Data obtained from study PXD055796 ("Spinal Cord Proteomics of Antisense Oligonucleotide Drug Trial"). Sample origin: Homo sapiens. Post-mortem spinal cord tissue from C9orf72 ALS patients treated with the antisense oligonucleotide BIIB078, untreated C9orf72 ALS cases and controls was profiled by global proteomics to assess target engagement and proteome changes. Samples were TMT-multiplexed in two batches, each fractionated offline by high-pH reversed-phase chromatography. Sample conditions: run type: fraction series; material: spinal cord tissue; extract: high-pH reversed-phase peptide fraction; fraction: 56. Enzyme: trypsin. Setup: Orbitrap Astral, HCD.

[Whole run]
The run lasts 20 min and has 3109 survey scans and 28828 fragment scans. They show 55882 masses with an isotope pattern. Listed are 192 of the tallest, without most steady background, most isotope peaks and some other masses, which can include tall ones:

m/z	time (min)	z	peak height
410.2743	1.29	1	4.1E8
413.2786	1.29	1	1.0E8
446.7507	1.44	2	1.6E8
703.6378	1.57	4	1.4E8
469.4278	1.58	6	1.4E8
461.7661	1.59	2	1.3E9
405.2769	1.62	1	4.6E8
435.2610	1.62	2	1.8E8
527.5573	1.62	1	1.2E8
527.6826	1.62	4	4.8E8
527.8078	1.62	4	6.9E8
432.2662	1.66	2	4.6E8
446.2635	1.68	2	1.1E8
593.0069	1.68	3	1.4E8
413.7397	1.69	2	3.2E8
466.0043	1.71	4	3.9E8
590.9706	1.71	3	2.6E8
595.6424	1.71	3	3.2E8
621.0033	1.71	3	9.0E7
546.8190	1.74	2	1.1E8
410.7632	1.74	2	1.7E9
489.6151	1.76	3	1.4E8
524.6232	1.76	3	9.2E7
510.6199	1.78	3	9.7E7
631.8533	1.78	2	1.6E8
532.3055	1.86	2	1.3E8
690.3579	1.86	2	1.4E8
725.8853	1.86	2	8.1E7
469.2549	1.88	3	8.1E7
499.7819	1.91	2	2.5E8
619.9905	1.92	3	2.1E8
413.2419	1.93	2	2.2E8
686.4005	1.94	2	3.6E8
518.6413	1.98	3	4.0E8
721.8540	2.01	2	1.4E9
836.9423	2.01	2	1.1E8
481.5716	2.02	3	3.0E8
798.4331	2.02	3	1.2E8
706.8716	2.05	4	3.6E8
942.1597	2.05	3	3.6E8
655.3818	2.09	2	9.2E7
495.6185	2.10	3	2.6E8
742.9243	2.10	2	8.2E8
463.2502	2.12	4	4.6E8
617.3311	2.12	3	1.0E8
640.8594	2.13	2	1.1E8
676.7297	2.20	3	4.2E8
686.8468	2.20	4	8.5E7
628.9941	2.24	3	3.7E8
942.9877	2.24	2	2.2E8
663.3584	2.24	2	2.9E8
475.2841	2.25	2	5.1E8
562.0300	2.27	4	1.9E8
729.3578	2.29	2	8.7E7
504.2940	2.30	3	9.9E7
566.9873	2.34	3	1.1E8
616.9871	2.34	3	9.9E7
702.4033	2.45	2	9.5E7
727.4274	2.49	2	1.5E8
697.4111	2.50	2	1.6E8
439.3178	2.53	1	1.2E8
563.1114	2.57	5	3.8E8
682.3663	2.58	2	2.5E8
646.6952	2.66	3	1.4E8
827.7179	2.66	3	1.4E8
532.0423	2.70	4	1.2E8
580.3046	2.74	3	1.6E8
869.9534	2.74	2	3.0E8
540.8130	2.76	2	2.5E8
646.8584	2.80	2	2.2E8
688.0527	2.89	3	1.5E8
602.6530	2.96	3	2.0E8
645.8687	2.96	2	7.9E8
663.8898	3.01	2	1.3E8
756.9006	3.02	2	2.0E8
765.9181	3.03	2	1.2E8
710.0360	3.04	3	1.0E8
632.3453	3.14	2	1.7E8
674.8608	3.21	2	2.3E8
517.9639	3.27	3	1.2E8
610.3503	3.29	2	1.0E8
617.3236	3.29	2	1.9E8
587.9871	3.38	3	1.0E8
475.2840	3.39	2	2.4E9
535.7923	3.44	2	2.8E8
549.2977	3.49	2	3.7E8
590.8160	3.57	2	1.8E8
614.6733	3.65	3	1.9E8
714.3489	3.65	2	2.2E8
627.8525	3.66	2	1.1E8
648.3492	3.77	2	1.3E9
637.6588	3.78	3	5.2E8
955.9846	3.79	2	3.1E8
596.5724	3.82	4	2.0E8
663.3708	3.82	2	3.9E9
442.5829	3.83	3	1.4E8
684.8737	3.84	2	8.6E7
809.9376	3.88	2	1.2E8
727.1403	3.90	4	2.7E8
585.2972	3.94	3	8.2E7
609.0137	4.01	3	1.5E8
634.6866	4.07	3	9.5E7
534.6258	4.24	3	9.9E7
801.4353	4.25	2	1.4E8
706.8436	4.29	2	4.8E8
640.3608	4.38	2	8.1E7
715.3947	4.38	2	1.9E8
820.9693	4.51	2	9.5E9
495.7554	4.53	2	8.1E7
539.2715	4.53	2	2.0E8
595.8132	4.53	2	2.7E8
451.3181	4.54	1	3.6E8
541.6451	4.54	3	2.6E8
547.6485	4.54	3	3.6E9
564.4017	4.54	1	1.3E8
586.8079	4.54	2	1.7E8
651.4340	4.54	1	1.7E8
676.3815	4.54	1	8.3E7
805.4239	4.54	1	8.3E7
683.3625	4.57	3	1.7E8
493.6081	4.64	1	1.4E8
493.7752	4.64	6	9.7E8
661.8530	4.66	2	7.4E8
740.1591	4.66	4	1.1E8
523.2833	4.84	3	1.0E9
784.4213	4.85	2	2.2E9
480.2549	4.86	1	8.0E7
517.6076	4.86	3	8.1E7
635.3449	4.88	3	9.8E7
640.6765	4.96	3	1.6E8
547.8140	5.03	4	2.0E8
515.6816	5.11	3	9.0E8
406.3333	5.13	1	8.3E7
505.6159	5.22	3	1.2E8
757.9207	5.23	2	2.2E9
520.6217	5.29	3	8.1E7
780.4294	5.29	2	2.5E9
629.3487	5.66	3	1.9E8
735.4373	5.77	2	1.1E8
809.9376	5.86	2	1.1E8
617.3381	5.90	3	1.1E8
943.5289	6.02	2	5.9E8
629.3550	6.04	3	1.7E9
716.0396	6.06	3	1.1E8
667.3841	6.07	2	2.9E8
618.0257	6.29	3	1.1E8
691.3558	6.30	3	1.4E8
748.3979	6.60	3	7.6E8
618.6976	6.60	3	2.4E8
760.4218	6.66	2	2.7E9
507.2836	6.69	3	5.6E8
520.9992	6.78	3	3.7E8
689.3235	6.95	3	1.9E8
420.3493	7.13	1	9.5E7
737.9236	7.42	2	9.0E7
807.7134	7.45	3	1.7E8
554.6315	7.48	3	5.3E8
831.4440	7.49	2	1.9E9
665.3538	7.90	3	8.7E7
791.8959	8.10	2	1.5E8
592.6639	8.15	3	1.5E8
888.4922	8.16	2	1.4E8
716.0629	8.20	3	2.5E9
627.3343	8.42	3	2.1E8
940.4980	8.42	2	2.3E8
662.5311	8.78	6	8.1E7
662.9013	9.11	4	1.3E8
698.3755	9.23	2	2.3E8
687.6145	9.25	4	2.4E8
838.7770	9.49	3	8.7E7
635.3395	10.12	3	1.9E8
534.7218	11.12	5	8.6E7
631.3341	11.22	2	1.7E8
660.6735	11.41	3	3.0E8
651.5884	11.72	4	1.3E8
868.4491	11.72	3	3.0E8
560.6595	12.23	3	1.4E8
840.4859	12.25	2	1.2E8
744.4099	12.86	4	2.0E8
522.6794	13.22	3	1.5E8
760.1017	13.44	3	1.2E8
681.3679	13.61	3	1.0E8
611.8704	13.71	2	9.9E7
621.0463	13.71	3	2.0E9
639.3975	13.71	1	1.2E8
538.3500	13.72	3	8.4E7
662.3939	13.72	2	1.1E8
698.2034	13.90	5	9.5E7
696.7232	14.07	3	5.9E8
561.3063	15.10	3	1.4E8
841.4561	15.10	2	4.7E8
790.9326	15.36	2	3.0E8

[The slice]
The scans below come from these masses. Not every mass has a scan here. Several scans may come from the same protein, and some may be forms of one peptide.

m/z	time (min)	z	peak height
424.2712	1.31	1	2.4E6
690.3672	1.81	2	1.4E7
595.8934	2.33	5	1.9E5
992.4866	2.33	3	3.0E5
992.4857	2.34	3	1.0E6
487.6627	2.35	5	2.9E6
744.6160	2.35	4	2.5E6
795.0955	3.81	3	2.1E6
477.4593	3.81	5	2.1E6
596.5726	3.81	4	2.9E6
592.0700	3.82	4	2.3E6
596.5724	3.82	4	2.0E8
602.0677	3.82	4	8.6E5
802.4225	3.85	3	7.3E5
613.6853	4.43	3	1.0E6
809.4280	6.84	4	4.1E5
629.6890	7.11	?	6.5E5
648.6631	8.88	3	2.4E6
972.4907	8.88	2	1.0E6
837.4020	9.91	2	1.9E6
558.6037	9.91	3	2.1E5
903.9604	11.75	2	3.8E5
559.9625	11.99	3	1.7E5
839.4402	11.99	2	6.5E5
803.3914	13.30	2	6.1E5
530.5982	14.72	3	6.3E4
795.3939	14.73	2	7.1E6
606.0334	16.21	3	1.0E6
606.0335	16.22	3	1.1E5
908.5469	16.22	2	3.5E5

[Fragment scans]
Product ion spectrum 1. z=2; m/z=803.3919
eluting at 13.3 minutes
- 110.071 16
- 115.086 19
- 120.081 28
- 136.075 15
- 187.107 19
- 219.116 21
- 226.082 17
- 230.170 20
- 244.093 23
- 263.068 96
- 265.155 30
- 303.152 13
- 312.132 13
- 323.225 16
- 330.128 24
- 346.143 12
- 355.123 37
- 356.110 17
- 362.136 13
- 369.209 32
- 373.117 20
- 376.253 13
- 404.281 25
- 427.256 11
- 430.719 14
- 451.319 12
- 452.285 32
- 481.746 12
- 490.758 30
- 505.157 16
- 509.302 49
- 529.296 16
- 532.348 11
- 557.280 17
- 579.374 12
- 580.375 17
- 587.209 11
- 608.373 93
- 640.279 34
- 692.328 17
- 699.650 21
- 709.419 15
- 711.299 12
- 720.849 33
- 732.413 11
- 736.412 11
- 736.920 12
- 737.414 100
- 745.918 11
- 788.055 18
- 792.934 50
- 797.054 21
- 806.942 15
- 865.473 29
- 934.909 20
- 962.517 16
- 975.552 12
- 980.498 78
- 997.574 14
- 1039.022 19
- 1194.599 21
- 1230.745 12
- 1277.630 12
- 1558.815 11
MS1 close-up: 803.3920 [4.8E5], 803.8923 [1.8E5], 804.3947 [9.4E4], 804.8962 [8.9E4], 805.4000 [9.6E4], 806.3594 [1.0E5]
Rank 1: [TMTpro]-FGVEQDVDM[Oxidation]VF
Match probability: 0.99
Annotation:
737.41	b4
608.37	b3
980.50	b6
509.30	b2
452.29	b1
265.16	y2
865.47	b5
120.08	immonium F
330.13	internal DVD
1194.60	b8
580.38	a3
709.42	a4
362.14	internal VDM[Oxidation]
1277.63	b9-CH4SO

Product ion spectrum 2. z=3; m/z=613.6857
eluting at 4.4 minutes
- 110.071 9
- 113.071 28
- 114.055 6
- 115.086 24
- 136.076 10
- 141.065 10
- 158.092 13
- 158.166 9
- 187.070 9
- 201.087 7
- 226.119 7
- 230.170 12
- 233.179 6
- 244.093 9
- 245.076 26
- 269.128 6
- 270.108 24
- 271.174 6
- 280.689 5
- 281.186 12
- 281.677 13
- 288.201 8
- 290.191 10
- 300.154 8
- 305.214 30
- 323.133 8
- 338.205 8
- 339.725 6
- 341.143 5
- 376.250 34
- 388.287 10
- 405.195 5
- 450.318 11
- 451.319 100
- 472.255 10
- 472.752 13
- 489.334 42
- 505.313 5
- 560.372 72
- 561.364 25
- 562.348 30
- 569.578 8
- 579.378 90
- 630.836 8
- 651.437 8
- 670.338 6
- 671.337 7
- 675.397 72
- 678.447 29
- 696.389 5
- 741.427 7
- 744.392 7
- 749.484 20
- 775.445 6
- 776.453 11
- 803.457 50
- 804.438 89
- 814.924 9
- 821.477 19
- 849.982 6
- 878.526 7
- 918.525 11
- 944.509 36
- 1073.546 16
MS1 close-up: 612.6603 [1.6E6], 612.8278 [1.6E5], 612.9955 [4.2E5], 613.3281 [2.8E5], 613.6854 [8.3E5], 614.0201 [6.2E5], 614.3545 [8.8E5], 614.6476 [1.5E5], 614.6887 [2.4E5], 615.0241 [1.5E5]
Rank 1: [TMTpro]-ALADEREAVQK[TMTpro] isolated at M+1
Match probability: 0.90
Annotation:
451.32	y1
579.38	y2
804.44	b5
675.40	b4
560.37	b3
489.33	b2
376.25	b1
305.21	cleaved tag
562.35	y2-NH3
678.45	y3
245.08	internal DE
561.36	y2-H2O
749.48	y4
281.68	y2-NH3^2
472.26	b6-NH3^2
290.19	y2^2
187.07	internal AD
300.15	internal LAD
201.09	internal EA
878.53	y5
339.73	y3^2

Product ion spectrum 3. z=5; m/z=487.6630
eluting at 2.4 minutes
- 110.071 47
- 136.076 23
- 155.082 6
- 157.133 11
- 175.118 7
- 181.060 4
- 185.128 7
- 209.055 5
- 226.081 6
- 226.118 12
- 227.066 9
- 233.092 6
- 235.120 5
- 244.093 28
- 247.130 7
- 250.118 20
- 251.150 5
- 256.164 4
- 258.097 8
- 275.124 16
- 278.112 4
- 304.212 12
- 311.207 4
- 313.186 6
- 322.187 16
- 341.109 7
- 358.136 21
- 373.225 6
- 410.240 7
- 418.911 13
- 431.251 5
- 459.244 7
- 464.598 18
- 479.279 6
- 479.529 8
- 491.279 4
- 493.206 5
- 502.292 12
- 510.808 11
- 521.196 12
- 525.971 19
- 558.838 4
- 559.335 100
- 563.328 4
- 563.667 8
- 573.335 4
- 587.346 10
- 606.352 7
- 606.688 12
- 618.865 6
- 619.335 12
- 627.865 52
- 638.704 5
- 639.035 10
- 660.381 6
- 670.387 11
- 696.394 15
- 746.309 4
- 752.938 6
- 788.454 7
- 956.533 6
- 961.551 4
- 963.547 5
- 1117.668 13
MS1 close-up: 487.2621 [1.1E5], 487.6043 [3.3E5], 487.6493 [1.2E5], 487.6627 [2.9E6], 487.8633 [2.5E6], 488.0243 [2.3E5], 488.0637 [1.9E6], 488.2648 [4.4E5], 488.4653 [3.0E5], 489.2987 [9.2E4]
Rank 1: DQNYPGAIAIHHPNVAEK[TMTpro]R
Match probability: 0.99
Annotation:
559.34	y7^2
627.87	y8^2
110.07	immonium H
244.09	b2
136.08	immonium Y
358.14	b3
250.12	internal NY-CO
525.97	y11^3
464.60	y9^3
275.12	internal HH
322.19	internal AIH
696.39	y9^2
1117.67	y7
418.91	y8^3
304.21	y2^2
606.69	y14^3 isotope
502.29	y10^3
521.20	b4
226.12	internal PGA
157.13	internal AI-CO
510.81	y6^2
639.04	y15^3 isotope
587.35	y13^3
227.07	b2-NH3
563.67	y12^3
341.11	b3-NH3
788.45	y11^2
247.13	internal HH-CO
410.24	internal PGAIA
459.24	internal AIHH
185.13	internal AI
606.35	y14^3
175.12	y1
373.23	y7^3
226.08	b2-H2O
618.87	y8-H2O^2
155.08	internal PG
313.19	internal GAIA
752.94	y10^2
638.70	y15^3
251.15	internal IH
493.21	a4
235.12	internal HP
746.31	b7
256.16	internal AIA
278.11	internal NY

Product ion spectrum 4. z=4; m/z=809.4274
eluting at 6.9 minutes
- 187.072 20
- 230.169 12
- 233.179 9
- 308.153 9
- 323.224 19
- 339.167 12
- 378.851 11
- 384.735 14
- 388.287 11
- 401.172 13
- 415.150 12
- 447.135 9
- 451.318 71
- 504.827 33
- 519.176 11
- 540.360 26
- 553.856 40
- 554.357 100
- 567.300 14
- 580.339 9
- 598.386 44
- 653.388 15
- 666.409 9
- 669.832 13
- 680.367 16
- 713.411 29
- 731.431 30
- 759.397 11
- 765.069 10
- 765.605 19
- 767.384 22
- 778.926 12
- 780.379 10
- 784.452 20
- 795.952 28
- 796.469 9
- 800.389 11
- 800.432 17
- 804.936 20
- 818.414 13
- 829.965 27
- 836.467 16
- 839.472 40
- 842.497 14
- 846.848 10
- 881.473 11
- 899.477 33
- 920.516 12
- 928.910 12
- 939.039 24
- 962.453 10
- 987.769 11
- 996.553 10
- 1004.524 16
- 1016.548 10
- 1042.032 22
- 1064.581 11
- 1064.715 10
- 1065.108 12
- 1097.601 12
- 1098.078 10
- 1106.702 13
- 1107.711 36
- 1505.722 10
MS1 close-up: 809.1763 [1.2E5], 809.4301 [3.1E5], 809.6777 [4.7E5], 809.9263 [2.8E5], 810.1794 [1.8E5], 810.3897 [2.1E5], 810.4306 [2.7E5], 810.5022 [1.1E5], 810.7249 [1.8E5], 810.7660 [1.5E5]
Rank 1: [TMTpro]-K[TMTpro]R[Deamidated]NVPQEESLEDSDVDADFK[TMTpro]
Match probability: 0.50
Runners-up: [TMTpro]-K[TMTpro]RN[Deamidated]VPQEESLEDSDVDADFK[TMTpro] (0.50)
The doubt is over which residue is modified.
Annotation for the leading candidate:
554.36	b4^2
451.32	y1
598.39	y2
839.47	b9^2
1107.71	b4
504.83	b3^2
899.48	y5
731.43	b7^2
713.41	y3
795.95	b8^2
784.45	y4
187.07	internal DA
881.47	y5-H2O
447.14	internal EDSD

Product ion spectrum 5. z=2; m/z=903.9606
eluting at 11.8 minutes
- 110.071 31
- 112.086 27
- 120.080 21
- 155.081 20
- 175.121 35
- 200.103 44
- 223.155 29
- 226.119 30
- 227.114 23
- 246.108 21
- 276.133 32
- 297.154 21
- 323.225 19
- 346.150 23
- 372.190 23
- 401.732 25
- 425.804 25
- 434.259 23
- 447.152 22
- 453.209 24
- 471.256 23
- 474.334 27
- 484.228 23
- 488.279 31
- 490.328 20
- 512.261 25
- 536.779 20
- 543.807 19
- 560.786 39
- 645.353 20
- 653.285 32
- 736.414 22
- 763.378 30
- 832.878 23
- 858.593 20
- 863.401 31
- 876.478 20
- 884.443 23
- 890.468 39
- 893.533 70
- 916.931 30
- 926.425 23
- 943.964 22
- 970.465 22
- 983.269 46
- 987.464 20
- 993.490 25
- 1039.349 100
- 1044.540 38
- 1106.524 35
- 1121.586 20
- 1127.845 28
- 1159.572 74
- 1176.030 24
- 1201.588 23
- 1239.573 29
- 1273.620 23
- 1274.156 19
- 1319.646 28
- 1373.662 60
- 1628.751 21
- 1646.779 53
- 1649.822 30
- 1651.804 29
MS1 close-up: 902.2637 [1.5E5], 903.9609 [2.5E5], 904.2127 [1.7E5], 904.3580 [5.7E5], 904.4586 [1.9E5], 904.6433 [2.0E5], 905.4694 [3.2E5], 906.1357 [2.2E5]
Rank 1: [TMTpro]-EVDDLEQWIAER
Match probability: 0.99
Annotation:
1159.57	y9
1373.66	y11
1044.54	y8
175.12	y1
488.28	y4
763.38	b4
1319.65	b8
112.09	immonium R-NH3
434.26	b1
471.26	y4-NH3
876.48	b5

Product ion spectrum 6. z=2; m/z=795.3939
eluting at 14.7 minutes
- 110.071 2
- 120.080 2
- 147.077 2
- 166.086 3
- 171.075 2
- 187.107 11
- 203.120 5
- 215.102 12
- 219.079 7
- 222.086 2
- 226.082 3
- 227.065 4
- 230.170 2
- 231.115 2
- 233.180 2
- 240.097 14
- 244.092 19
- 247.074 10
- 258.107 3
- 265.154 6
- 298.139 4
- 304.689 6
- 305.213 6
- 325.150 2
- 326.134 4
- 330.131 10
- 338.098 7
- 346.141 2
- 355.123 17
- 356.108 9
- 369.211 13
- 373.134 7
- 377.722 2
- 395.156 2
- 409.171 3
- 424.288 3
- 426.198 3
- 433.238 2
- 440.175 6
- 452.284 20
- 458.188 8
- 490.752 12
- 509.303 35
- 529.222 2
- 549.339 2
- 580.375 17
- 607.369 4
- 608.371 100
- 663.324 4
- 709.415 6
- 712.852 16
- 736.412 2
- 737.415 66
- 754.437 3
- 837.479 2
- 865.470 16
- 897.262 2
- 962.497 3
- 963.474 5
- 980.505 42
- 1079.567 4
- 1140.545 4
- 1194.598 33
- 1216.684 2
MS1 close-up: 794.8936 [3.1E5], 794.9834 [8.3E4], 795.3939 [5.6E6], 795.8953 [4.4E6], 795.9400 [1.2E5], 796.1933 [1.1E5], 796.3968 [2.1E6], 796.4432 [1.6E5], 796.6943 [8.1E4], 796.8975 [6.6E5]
Against scan 1, this peptide measures about 16.00 Da lighter. The peaks in common include that scan's b1, b2, b3, b4, b5, b6, b8 and y2.
Rank 1: [TMTpro]-FGVEQDVDMVF
Match probability: 0.99
Annotation:
608.37	b3
737.42	b4
980.51	b6
509.30	b2
1194.60	b8
452.28	b1
244.09	internal QD
580.38	a3
355.12	internal EQD-H2O
865.47	b5
240.10	internal EQ-H2O
215.10	internal DV
187.11	internal DV-CO
330.13	internal DVD
247.07	internal DM
458.19	internal QDVD
219.08	internal DM-CO
373.13	internal EQD
709.42	a4
305.21	cleaved tag
265.15	y2
963.47	b6-NH3
203.12	internal MV-CO
1079.57	b7
424.29	a1
962.50	b6-H2O
258.11	internal EQ
166.09	y1
231.12	internal MV
346.14	internal VDM
120.08	immonium F
837.48	a5

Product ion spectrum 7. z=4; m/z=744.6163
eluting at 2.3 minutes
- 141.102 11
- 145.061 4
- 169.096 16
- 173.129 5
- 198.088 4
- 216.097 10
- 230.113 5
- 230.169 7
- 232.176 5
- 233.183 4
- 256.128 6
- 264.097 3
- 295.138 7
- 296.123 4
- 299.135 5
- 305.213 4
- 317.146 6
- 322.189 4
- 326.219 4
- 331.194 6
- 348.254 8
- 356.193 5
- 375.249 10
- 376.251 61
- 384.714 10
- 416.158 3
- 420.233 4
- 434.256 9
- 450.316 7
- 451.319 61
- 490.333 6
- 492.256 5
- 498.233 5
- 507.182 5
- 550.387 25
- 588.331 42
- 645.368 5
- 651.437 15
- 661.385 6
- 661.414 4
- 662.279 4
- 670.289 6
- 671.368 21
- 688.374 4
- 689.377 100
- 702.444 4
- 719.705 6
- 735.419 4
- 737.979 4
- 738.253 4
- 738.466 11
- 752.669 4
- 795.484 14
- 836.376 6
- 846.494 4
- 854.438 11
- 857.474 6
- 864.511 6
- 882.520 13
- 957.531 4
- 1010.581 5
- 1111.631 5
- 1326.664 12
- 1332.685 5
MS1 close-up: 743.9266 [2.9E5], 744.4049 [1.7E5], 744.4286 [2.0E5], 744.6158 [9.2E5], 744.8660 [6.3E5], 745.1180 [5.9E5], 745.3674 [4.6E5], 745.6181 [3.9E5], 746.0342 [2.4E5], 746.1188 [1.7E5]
Rank 1: [TMTpro]-APN[Deamidated]TPASGANGDGSM[Oxidation]SQTQSGSTVK[TMTpro]
Match probability: 0.90
Annotation:
689.38	b4
376.25	b1
451.32	y1
588.33	b3
550.39	y2
671.37	b4-H2O
169.10	internal PA
651.44	y3
795.48	y5
882.52	y6
738.47	y4
141.10	internal PA-CO
216.10	internal SQ
348.25	a1
661.39	a4
256.13	internal PAS
864.51	y6-H2O
857.47	b6
317.15	internal SQT
1111.63	y8
299.14	internal SQT-H2O
1010.58	y7
498.23	internal PASGAN
230.11	internal QT
326.22	y3^2
145.06	internal SG
305.21	cleaved tag
198.09	internal SQ-H2O

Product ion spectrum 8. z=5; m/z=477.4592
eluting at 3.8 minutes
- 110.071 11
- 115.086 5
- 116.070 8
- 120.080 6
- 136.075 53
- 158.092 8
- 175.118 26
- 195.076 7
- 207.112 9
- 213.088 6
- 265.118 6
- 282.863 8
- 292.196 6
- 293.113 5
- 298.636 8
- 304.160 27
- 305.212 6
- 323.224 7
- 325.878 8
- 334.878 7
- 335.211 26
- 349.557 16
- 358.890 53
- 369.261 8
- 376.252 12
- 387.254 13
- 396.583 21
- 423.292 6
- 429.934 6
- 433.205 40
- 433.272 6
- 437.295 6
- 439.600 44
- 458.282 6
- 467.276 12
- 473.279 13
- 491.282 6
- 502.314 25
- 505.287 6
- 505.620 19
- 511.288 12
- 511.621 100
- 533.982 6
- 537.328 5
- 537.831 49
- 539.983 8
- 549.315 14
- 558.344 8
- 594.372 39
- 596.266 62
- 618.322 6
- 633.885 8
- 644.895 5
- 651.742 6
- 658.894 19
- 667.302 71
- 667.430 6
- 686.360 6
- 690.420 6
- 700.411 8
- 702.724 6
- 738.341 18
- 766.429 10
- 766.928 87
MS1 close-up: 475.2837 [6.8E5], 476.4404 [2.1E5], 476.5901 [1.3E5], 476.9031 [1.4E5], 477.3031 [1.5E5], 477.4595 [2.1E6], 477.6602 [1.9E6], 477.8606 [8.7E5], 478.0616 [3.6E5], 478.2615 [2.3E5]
Rank 1: [TMTpro]-K[TMTpro]HEAIETDIAAYEER
Match probability: 0.99
Annotation:
511.62	b8^3
766.93	b8^2
667.30	y5
596.27	y4
136.08	immonium Y
358.89	b4^3
537.83	b4^2
439.60	b6^3
433.21	y3
594.37	b5^2
304.16	y2
335.21	b3^3
175.12	y1
502.31	b3^2
396.58	b5^3
658.89	b6^2
738.34	y6
549.32	b9^3
473.28	b7^3
110.07	immonium H
298.64	y4^2
369.26	b1^2
700.41	b7-H2O^2
158.09	y1-NH3
305.21	cleaved tag
265.12	internal YE-CO
292.20	b2^3
293.11	internal YE

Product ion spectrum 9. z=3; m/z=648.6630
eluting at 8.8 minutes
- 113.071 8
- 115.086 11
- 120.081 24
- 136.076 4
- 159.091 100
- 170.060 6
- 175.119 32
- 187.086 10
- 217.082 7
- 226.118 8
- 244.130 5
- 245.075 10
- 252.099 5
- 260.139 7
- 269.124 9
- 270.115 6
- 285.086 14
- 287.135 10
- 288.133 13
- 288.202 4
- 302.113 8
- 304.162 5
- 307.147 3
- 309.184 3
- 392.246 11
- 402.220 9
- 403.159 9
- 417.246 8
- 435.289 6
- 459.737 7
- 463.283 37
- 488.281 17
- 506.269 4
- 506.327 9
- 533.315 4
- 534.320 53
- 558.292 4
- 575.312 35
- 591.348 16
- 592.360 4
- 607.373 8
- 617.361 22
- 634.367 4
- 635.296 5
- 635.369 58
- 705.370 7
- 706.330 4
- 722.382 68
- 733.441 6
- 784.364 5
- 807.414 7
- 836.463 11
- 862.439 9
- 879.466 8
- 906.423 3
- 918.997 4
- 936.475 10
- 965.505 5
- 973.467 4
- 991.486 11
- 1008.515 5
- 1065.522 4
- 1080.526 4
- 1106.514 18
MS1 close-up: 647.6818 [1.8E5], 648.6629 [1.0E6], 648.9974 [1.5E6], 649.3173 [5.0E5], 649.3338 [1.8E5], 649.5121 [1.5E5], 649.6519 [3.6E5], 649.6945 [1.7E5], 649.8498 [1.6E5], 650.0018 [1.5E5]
Rank 1: [TMTpro]-SAATWDER[Deamidated]FSALER
Match probability: 0.90
Annotation:
159.09	immonium W
722.38	y6
635.37	b4
534.32	b3
463.28	b2
575.31	y5
175.12	y1
120.08	immonium F
617.36	b4-H2O
1106.51	y9-NH3
488.28	y4
288.13	internal TW
991.49	y8-NH3
392.25	b1
287.14	y2-NH3
245.08	internal DE
936.48	b6
862.44	y7-NH3
403.16	internal TWD
506.33	a3
302.11	internal WD
226.12	internal AAT-H2O
607.37	a4
417.25	y3
879.47	y7
260.14	internal TW-CO
217.08	internal DE-CO
435.29	a2
244.13	internal AAT
1008.52	y8
304.16	y2
558.29	y5-NH3
1065.52	b7

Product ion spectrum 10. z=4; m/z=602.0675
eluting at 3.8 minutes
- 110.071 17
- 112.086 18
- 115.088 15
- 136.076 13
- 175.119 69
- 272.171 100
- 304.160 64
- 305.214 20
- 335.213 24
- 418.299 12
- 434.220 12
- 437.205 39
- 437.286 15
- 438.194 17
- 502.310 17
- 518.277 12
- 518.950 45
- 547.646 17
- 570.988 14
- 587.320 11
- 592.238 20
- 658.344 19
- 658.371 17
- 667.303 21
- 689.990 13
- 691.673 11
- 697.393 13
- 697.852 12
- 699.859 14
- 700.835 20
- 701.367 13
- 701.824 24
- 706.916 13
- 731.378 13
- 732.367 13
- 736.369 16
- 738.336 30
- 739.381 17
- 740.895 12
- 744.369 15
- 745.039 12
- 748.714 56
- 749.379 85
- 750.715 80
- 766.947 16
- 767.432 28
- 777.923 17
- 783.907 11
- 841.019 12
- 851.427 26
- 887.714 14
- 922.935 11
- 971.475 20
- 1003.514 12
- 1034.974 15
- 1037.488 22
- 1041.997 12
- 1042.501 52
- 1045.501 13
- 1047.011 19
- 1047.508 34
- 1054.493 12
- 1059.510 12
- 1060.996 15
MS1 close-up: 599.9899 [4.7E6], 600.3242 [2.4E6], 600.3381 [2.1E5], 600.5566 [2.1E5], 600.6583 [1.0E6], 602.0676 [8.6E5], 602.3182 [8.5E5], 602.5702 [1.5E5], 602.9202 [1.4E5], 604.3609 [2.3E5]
Rank 1: [TMTpro]-K[TMTpro]HEAIETDIAAYEER and a sodium ion in place of a proton (+21.982 Da), position not fixed by the fragments
Match probability: 0.30
Annotation:
175.12	y1
304.16	y2
518.95	b8^3
738.34	y6
851.43	y7
701.82	y12^2
335.21	b3^3
667.30	y5
305.21	cleaved tag
112.09	immonium R-NH3
110.07	immonium H
777.92	b8^2
502.31	b3^2
136.08	immonium Y
701.37	b13^3

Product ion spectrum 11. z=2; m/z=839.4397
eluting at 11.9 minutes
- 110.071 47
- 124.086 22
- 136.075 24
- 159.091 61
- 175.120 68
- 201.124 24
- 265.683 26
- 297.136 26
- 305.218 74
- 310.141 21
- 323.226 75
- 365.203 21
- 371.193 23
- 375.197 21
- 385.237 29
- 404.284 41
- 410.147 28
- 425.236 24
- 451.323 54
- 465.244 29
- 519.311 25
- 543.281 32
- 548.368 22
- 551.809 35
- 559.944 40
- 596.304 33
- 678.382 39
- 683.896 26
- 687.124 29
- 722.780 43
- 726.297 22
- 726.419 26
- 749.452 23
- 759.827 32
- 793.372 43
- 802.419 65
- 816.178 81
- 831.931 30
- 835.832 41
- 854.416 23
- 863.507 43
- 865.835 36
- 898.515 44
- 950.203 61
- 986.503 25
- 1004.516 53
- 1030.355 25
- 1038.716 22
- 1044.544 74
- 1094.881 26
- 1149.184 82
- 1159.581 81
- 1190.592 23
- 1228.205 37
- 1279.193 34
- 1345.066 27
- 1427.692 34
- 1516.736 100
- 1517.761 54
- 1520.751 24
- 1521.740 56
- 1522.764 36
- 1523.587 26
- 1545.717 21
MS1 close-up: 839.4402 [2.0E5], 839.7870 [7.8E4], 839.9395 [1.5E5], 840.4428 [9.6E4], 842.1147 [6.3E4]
Relative to scan 5, this peptide measures about 129.04 Da lighter. Shared peaks include scan 5's y1, y8 and y9. Shifted by that mass: scan 5's b8 to 1190.59 (b7 here).
Rank 1: [TMTpro]-VDDLEQWIAER
Match probability: 0.99
Annotation:
1159.58	y9
1044.54	y8
175.12	y1
802.42	y6
159.09	immonium W
1004.52	b6
404.28	b1
519.31	b2
986.50	b6-H2O
371.19	internal LEQ
1190.59	b7
375.20	y3

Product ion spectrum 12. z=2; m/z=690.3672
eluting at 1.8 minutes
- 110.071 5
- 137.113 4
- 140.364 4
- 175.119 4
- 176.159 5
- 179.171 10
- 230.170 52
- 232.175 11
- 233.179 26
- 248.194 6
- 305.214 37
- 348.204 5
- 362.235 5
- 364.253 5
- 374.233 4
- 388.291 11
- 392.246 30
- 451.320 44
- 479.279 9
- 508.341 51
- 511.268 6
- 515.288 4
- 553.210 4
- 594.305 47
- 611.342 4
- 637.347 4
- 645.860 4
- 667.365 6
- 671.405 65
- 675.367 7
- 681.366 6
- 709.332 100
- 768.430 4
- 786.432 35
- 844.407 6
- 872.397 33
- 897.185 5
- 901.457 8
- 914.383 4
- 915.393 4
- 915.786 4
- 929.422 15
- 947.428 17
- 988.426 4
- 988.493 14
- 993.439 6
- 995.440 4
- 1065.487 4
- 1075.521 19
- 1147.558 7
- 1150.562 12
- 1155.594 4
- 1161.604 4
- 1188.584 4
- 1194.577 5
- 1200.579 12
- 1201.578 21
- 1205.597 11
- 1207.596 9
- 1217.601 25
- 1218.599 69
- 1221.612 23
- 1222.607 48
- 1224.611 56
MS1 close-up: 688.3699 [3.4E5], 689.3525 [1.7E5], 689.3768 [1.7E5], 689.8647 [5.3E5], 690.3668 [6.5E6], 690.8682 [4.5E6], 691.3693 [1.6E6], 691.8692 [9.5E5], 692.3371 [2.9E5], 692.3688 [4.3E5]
Rank 1: [TMTpro]-SSDDYGK[TMTpro]
Match probability: 0.99
Annotation:
709.33	b4
671.41	y3
508.34	y2
594.31	b3
451.32	y1
305.21	cleaved tag
786.43	y4
872.40	b5
392.25	b1
929.42	b6
988.49	y6
479.28	b2
901.46	y5
844.41	a5
681.37	precursor-H2O^2
364.25	a1

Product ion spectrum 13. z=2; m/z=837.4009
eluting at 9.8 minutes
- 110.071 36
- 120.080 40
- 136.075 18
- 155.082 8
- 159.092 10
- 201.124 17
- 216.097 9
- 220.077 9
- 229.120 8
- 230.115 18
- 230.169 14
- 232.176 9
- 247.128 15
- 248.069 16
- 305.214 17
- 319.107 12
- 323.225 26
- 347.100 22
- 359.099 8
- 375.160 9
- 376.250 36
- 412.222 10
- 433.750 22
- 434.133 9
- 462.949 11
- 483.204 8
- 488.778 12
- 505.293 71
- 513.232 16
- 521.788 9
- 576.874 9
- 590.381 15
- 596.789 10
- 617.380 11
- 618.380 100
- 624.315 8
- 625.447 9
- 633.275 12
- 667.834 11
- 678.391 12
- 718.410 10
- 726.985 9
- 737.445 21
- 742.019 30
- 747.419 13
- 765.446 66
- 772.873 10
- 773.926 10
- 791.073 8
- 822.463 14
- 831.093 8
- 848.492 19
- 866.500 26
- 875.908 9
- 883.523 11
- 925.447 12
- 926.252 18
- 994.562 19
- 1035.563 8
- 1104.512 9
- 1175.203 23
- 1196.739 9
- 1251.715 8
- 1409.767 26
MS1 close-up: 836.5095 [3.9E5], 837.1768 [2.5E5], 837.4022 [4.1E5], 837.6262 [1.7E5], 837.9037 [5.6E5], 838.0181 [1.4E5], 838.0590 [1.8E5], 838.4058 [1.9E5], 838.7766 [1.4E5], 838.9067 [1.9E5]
Rank 1: [TMTpro]-AELFTQSC[Carbamidomethyl]ADLD
Match probability: 0.99
Annotation:
618.38	b3
505.29	b2
765.45	b4
120.08	immonium F
376.25	b1
866.50	b5
347.10	internal C[Carbamidomethyl]AD
994.56	b6
848.49	b5-H2O
305.21	cleaved tag
247.13	y2
590.38	a3
319.11	internal SC[Carbamidomethyl]A
434.13	internal SC[Carbamidomethyl]AD
229.12	y2-H2O

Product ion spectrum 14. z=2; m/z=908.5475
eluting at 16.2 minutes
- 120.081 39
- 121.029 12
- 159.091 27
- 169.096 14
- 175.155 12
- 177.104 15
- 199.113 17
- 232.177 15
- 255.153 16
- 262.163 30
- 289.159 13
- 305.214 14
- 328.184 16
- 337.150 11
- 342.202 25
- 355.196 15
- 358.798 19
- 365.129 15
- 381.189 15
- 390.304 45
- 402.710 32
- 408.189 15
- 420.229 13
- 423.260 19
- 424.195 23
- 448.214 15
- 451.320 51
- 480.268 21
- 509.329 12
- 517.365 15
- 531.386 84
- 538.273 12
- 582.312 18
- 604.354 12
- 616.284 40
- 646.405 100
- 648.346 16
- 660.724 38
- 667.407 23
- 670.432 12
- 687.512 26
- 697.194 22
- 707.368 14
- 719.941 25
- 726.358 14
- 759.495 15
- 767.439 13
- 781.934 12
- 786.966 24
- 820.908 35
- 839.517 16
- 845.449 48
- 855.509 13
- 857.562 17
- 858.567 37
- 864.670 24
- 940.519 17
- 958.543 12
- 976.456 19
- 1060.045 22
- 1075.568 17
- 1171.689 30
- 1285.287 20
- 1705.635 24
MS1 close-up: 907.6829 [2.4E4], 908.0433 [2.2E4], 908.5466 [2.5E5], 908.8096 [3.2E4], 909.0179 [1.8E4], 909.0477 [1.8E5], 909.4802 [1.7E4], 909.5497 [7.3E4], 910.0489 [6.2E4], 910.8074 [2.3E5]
Rank 1: [TMTpro]-ILDLVISC[Carbamidomethyl]FK[TMTpro]
Match probability: 0.99
Annotation:
646.41	b3
531.39	b2
451.32	y1
845.45	y4
390.30	a1
120.08	immonium F
858.57	b5
342.20	internal LDL
940.52	y5-H2O
328.18	internal DLV
759.50	b4
305.21	cleaved tag
958.54	y5

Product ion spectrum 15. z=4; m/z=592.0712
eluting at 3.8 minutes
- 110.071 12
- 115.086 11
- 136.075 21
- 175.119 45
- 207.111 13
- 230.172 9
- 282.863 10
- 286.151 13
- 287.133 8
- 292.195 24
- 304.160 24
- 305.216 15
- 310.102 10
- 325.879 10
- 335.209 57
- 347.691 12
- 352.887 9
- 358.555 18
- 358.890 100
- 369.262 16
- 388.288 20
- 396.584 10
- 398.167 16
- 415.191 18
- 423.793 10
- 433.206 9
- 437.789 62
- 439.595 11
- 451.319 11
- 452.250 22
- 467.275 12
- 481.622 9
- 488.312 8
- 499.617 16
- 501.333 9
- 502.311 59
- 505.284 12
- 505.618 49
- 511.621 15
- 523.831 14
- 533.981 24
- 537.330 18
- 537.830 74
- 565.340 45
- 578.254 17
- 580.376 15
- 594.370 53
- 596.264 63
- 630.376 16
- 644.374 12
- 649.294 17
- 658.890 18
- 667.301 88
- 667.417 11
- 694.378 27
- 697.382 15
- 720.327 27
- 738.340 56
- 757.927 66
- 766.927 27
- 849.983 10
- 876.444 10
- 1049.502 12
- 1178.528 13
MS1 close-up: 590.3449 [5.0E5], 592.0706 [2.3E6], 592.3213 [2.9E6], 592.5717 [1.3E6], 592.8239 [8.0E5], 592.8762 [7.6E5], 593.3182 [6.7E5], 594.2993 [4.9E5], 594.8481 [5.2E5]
Against scan 8, this peptide measures about 18.00 Da lighter. The peaks in common include that scan's b6^2, b6^3, y1, y2, y3, y4, y5 and y6. Moved by the same mass, divided by the ion's charge: scan 8's b7^3 to 467.28, b8^2 to 757.93, b8^3 to 505.62.
Rank 1: [TMTpro]-K[TMTpro]HEAIET[Dehydrated]DIAAYEER
Match probability: 0.50
Runners-up: [TMTpro]-K[TMTpro]HEAIETD[Dehydrated]IAAYEER (0.35)
The doubt is over which residue is modified.
Annotation for the leading candidate:
358.89	b4^3
667.30	y5
537.83	b4^2
757.93	b8^2
596.26	y4
437.79	b2^2
502.31	b3^2
335.21	b3^3
738.34	y6
594.37	b5^2
505.62	b8^3
175.12	y1
720.33	y6-H2O
292.20	b2^3
304.16	y2
136.08	immonium Y
415.19	y3-H2O
658.89	b6^2
649.29	y5-H2O
578.25	y4-H2O
369.26	b1^2
305.22	cleaved tag
1178.53	y10
286.15	y2-H2O
467.28	b7^3
110.07	immonium H
439.60	b6^3
849.98	b10^2
396.58	b5^3
433.21	y3
287.13	y2-NH3

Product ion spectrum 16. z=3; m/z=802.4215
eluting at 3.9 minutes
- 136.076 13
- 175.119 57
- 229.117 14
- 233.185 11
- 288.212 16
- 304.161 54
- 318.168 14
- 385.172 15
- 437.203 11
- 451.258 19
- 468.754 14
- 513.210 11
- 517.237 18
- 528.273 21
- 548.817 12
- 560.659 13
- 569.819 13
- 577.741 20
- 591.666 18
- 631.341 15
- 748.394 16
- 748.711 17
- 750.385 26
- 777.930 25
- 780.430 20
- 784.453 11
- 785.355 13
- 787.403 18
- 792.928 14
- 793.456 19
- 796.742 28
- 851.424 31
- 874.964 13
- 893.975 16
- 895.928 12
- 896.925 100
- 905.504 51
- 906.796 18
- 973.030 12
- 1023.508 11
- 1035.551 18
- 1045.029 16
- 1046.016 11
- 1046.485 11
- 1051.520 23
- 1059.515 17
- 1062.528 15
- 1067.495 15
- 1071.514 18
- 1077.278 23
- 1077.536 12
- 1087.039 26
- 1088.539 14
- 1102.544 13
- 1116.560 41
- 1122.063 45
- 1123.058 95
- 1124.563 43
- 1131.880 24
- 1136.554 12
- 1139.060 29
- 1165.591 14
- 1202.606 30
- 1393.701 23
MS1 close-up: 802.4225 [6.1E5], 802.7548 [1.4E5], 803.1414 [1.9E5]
Rank 1: [TMTpro]-K[TMTpro]HEAIETDIAAYEER and a sodium ion in place of a proton (+21.982 Da), position not fixed by the fragments
Match probability: 0.35
Annotation:
175.12	y1
304.16	y2
905.50	b11^2
851.42	y7
796.74	precursor-NH3^3
777.93	b8^2
1067.50	y9
136.08	immonium Y

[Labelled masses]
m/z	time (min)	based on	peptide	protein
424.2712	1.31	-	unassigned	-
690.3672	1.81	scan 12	[TMTpro]-SSDDYGK[TMTpro]	SPTBN1
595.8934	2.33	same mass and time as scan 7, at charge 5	[TMTpro]-APN[Deamidated]TPASGANGDGSM[Oxidation]SQTQSGSTVK[TMTpro]	Protease 1 (P15636) of Achromobacter lyticus, a contaminant
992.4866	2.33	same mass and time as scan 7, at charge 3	[TMTpro]-APN[Deamidated]TPASGANGDGSM[Oxidation]SQTQSGSTVK[TMTpro]	Protease 1 (P15636) of Achromobacter lyticus, a contaminant
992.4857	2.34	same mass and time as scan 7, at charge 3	[TMTpro]-APN[Deamidated]TPASGANGDGSM[Oxidation]SQTQSGSTVK[TMTpro]	Protease 1 (P15636) of Achromobacter lyticus, a contaminant
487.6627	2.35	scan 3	DQNYPGAIAIHHPNVAEK[TMTpro]R	Protease 1 (P15636) of Achromobacter lyticus, a contaminant
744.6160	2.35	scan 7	[TMTpro]-APN[Deamidated]TPASGANGDGSM[Oxidation]SQTQSGSTVK[TMTpro]	Protease 1 (P15636) of Achromobacter lyticus, a contaminant
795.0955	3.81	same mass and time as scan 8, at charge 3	[TMTpro]-K[TMTpro]HEAIETDIAAYEER	SPTBN1
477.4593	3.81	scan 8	[TMTpro]-K[TMTpro]HEAIETDIAAYEER	SPTBN1
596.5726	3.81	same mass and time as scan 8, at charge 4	[TMTpro]-K[TMTpro]HEAIETDIAAYEER	SPTBN1
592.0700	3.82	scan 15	[TMTpro]-K[TMTpro]HEAIET[Dehydrated]DIAAYEER (site uncertain)	SPTBN1
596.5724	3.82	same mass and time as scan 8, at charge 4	[TMTpro]-K[TMTpro]HEAIETDIAAYEER	SPTBN1
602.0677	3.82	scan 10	[TMTpro]-K[TMTpro]HEAIETDIAAYEER plus a sodium ion in place of a proton (+21.982 Da), site not determined (only a guess)	SPTBN1, if the peptide is right
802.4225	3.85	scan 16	[TMTpro]-K[TMTpro]HEAIETDIAAYEER and a sodium ion in place of a proton (+21.982 Da), position not fixed by the fragments (only a guess)	SPTBN1, if the peptide is right
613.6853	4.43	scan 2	[TMTpro]-ALADEREAVQK[TMTpro] isolated at M+1	SPTBN1 (or a close relative)
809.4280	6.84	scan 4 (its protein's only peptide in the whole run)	[TMTpro]-K[TMTpro]R[Deamidated]NVPQEESLEDSDVDADFK[TMTpro] (site uncertain)	KPNA3 (rests on one peptide)
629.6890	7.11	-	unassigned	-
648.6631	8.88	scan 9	[TMTpro]-SAATWDER[Deamidated]FSALER	SPTBN1
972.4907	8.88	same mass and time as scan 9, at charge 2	[TMTpro]-SAATWDER[Deamidated]FSALER	SPTBN1
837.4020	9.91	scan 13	[TMTpro]-AELFTQSC[Carbamidomethyl]ADLD	SPTBN1
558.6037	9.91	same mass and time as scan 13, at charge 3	[TMTpro]-AELFTQSC[Carbamidomethyl]ADLD	SPTBN1
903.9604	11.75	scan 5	[TMTpro]-EVDDLEQWIAER	SPTBN1
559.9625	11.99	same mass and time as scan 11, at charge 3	[TMTpro]-VDDLEQWIAER	SPTBN1
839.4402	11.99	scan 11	[TMTpro]-VDDLEQWIAER	SPTBN1
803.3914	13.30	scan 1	[TMTpro]-FGVEQDVDM[Oxidation]VF	PKM
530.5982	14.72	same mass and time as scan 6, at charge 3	[TMTpro]-FGVEQDVDMVF	PKM
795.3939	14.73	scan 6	[TMTpro]-FGVEQDVDMVF	PKM
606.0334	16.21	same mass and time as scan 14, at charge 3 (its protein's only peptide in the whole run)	[TMTpro]-ILDLVISC[Carbamidomethyl]FK[TMTpro]	HARS2 (rests on one peptide)
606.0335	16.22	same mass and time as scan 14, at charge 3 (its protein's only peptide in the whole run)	[TMTpro]-ILDLVISC[Carbamidomethyl]FK[TMTpro]	HARS2 (rests on one peptide)
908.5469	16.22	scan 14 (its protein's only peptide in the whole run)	[TMTpro]-ILDLVISC[Carbamidomethyl]FK[TMTpro]	HARS2 (rests on one peptide)

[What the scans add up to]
- Scans 2, 5, 8, 9, 11, 12, 13 and 15: 7 peptides of Spectrin beta chain, non-erythrocytic 1 (SPTBN1, Q01082). These scans cover residues 47-57, 463-477, 662-668, 1382-1393, 1706-1717 and 2065-2078 of its 2364 residues. 1 of the peptides could also come from a close relative. Scans 10 and 16 may belong here too.
- Scans 3 and 7: 2 peptides of Protease 1 (P15636, Achromobacter lyticus), a common contaminant. These scans cover residues 287-311 and 343-361 of its 653 residues.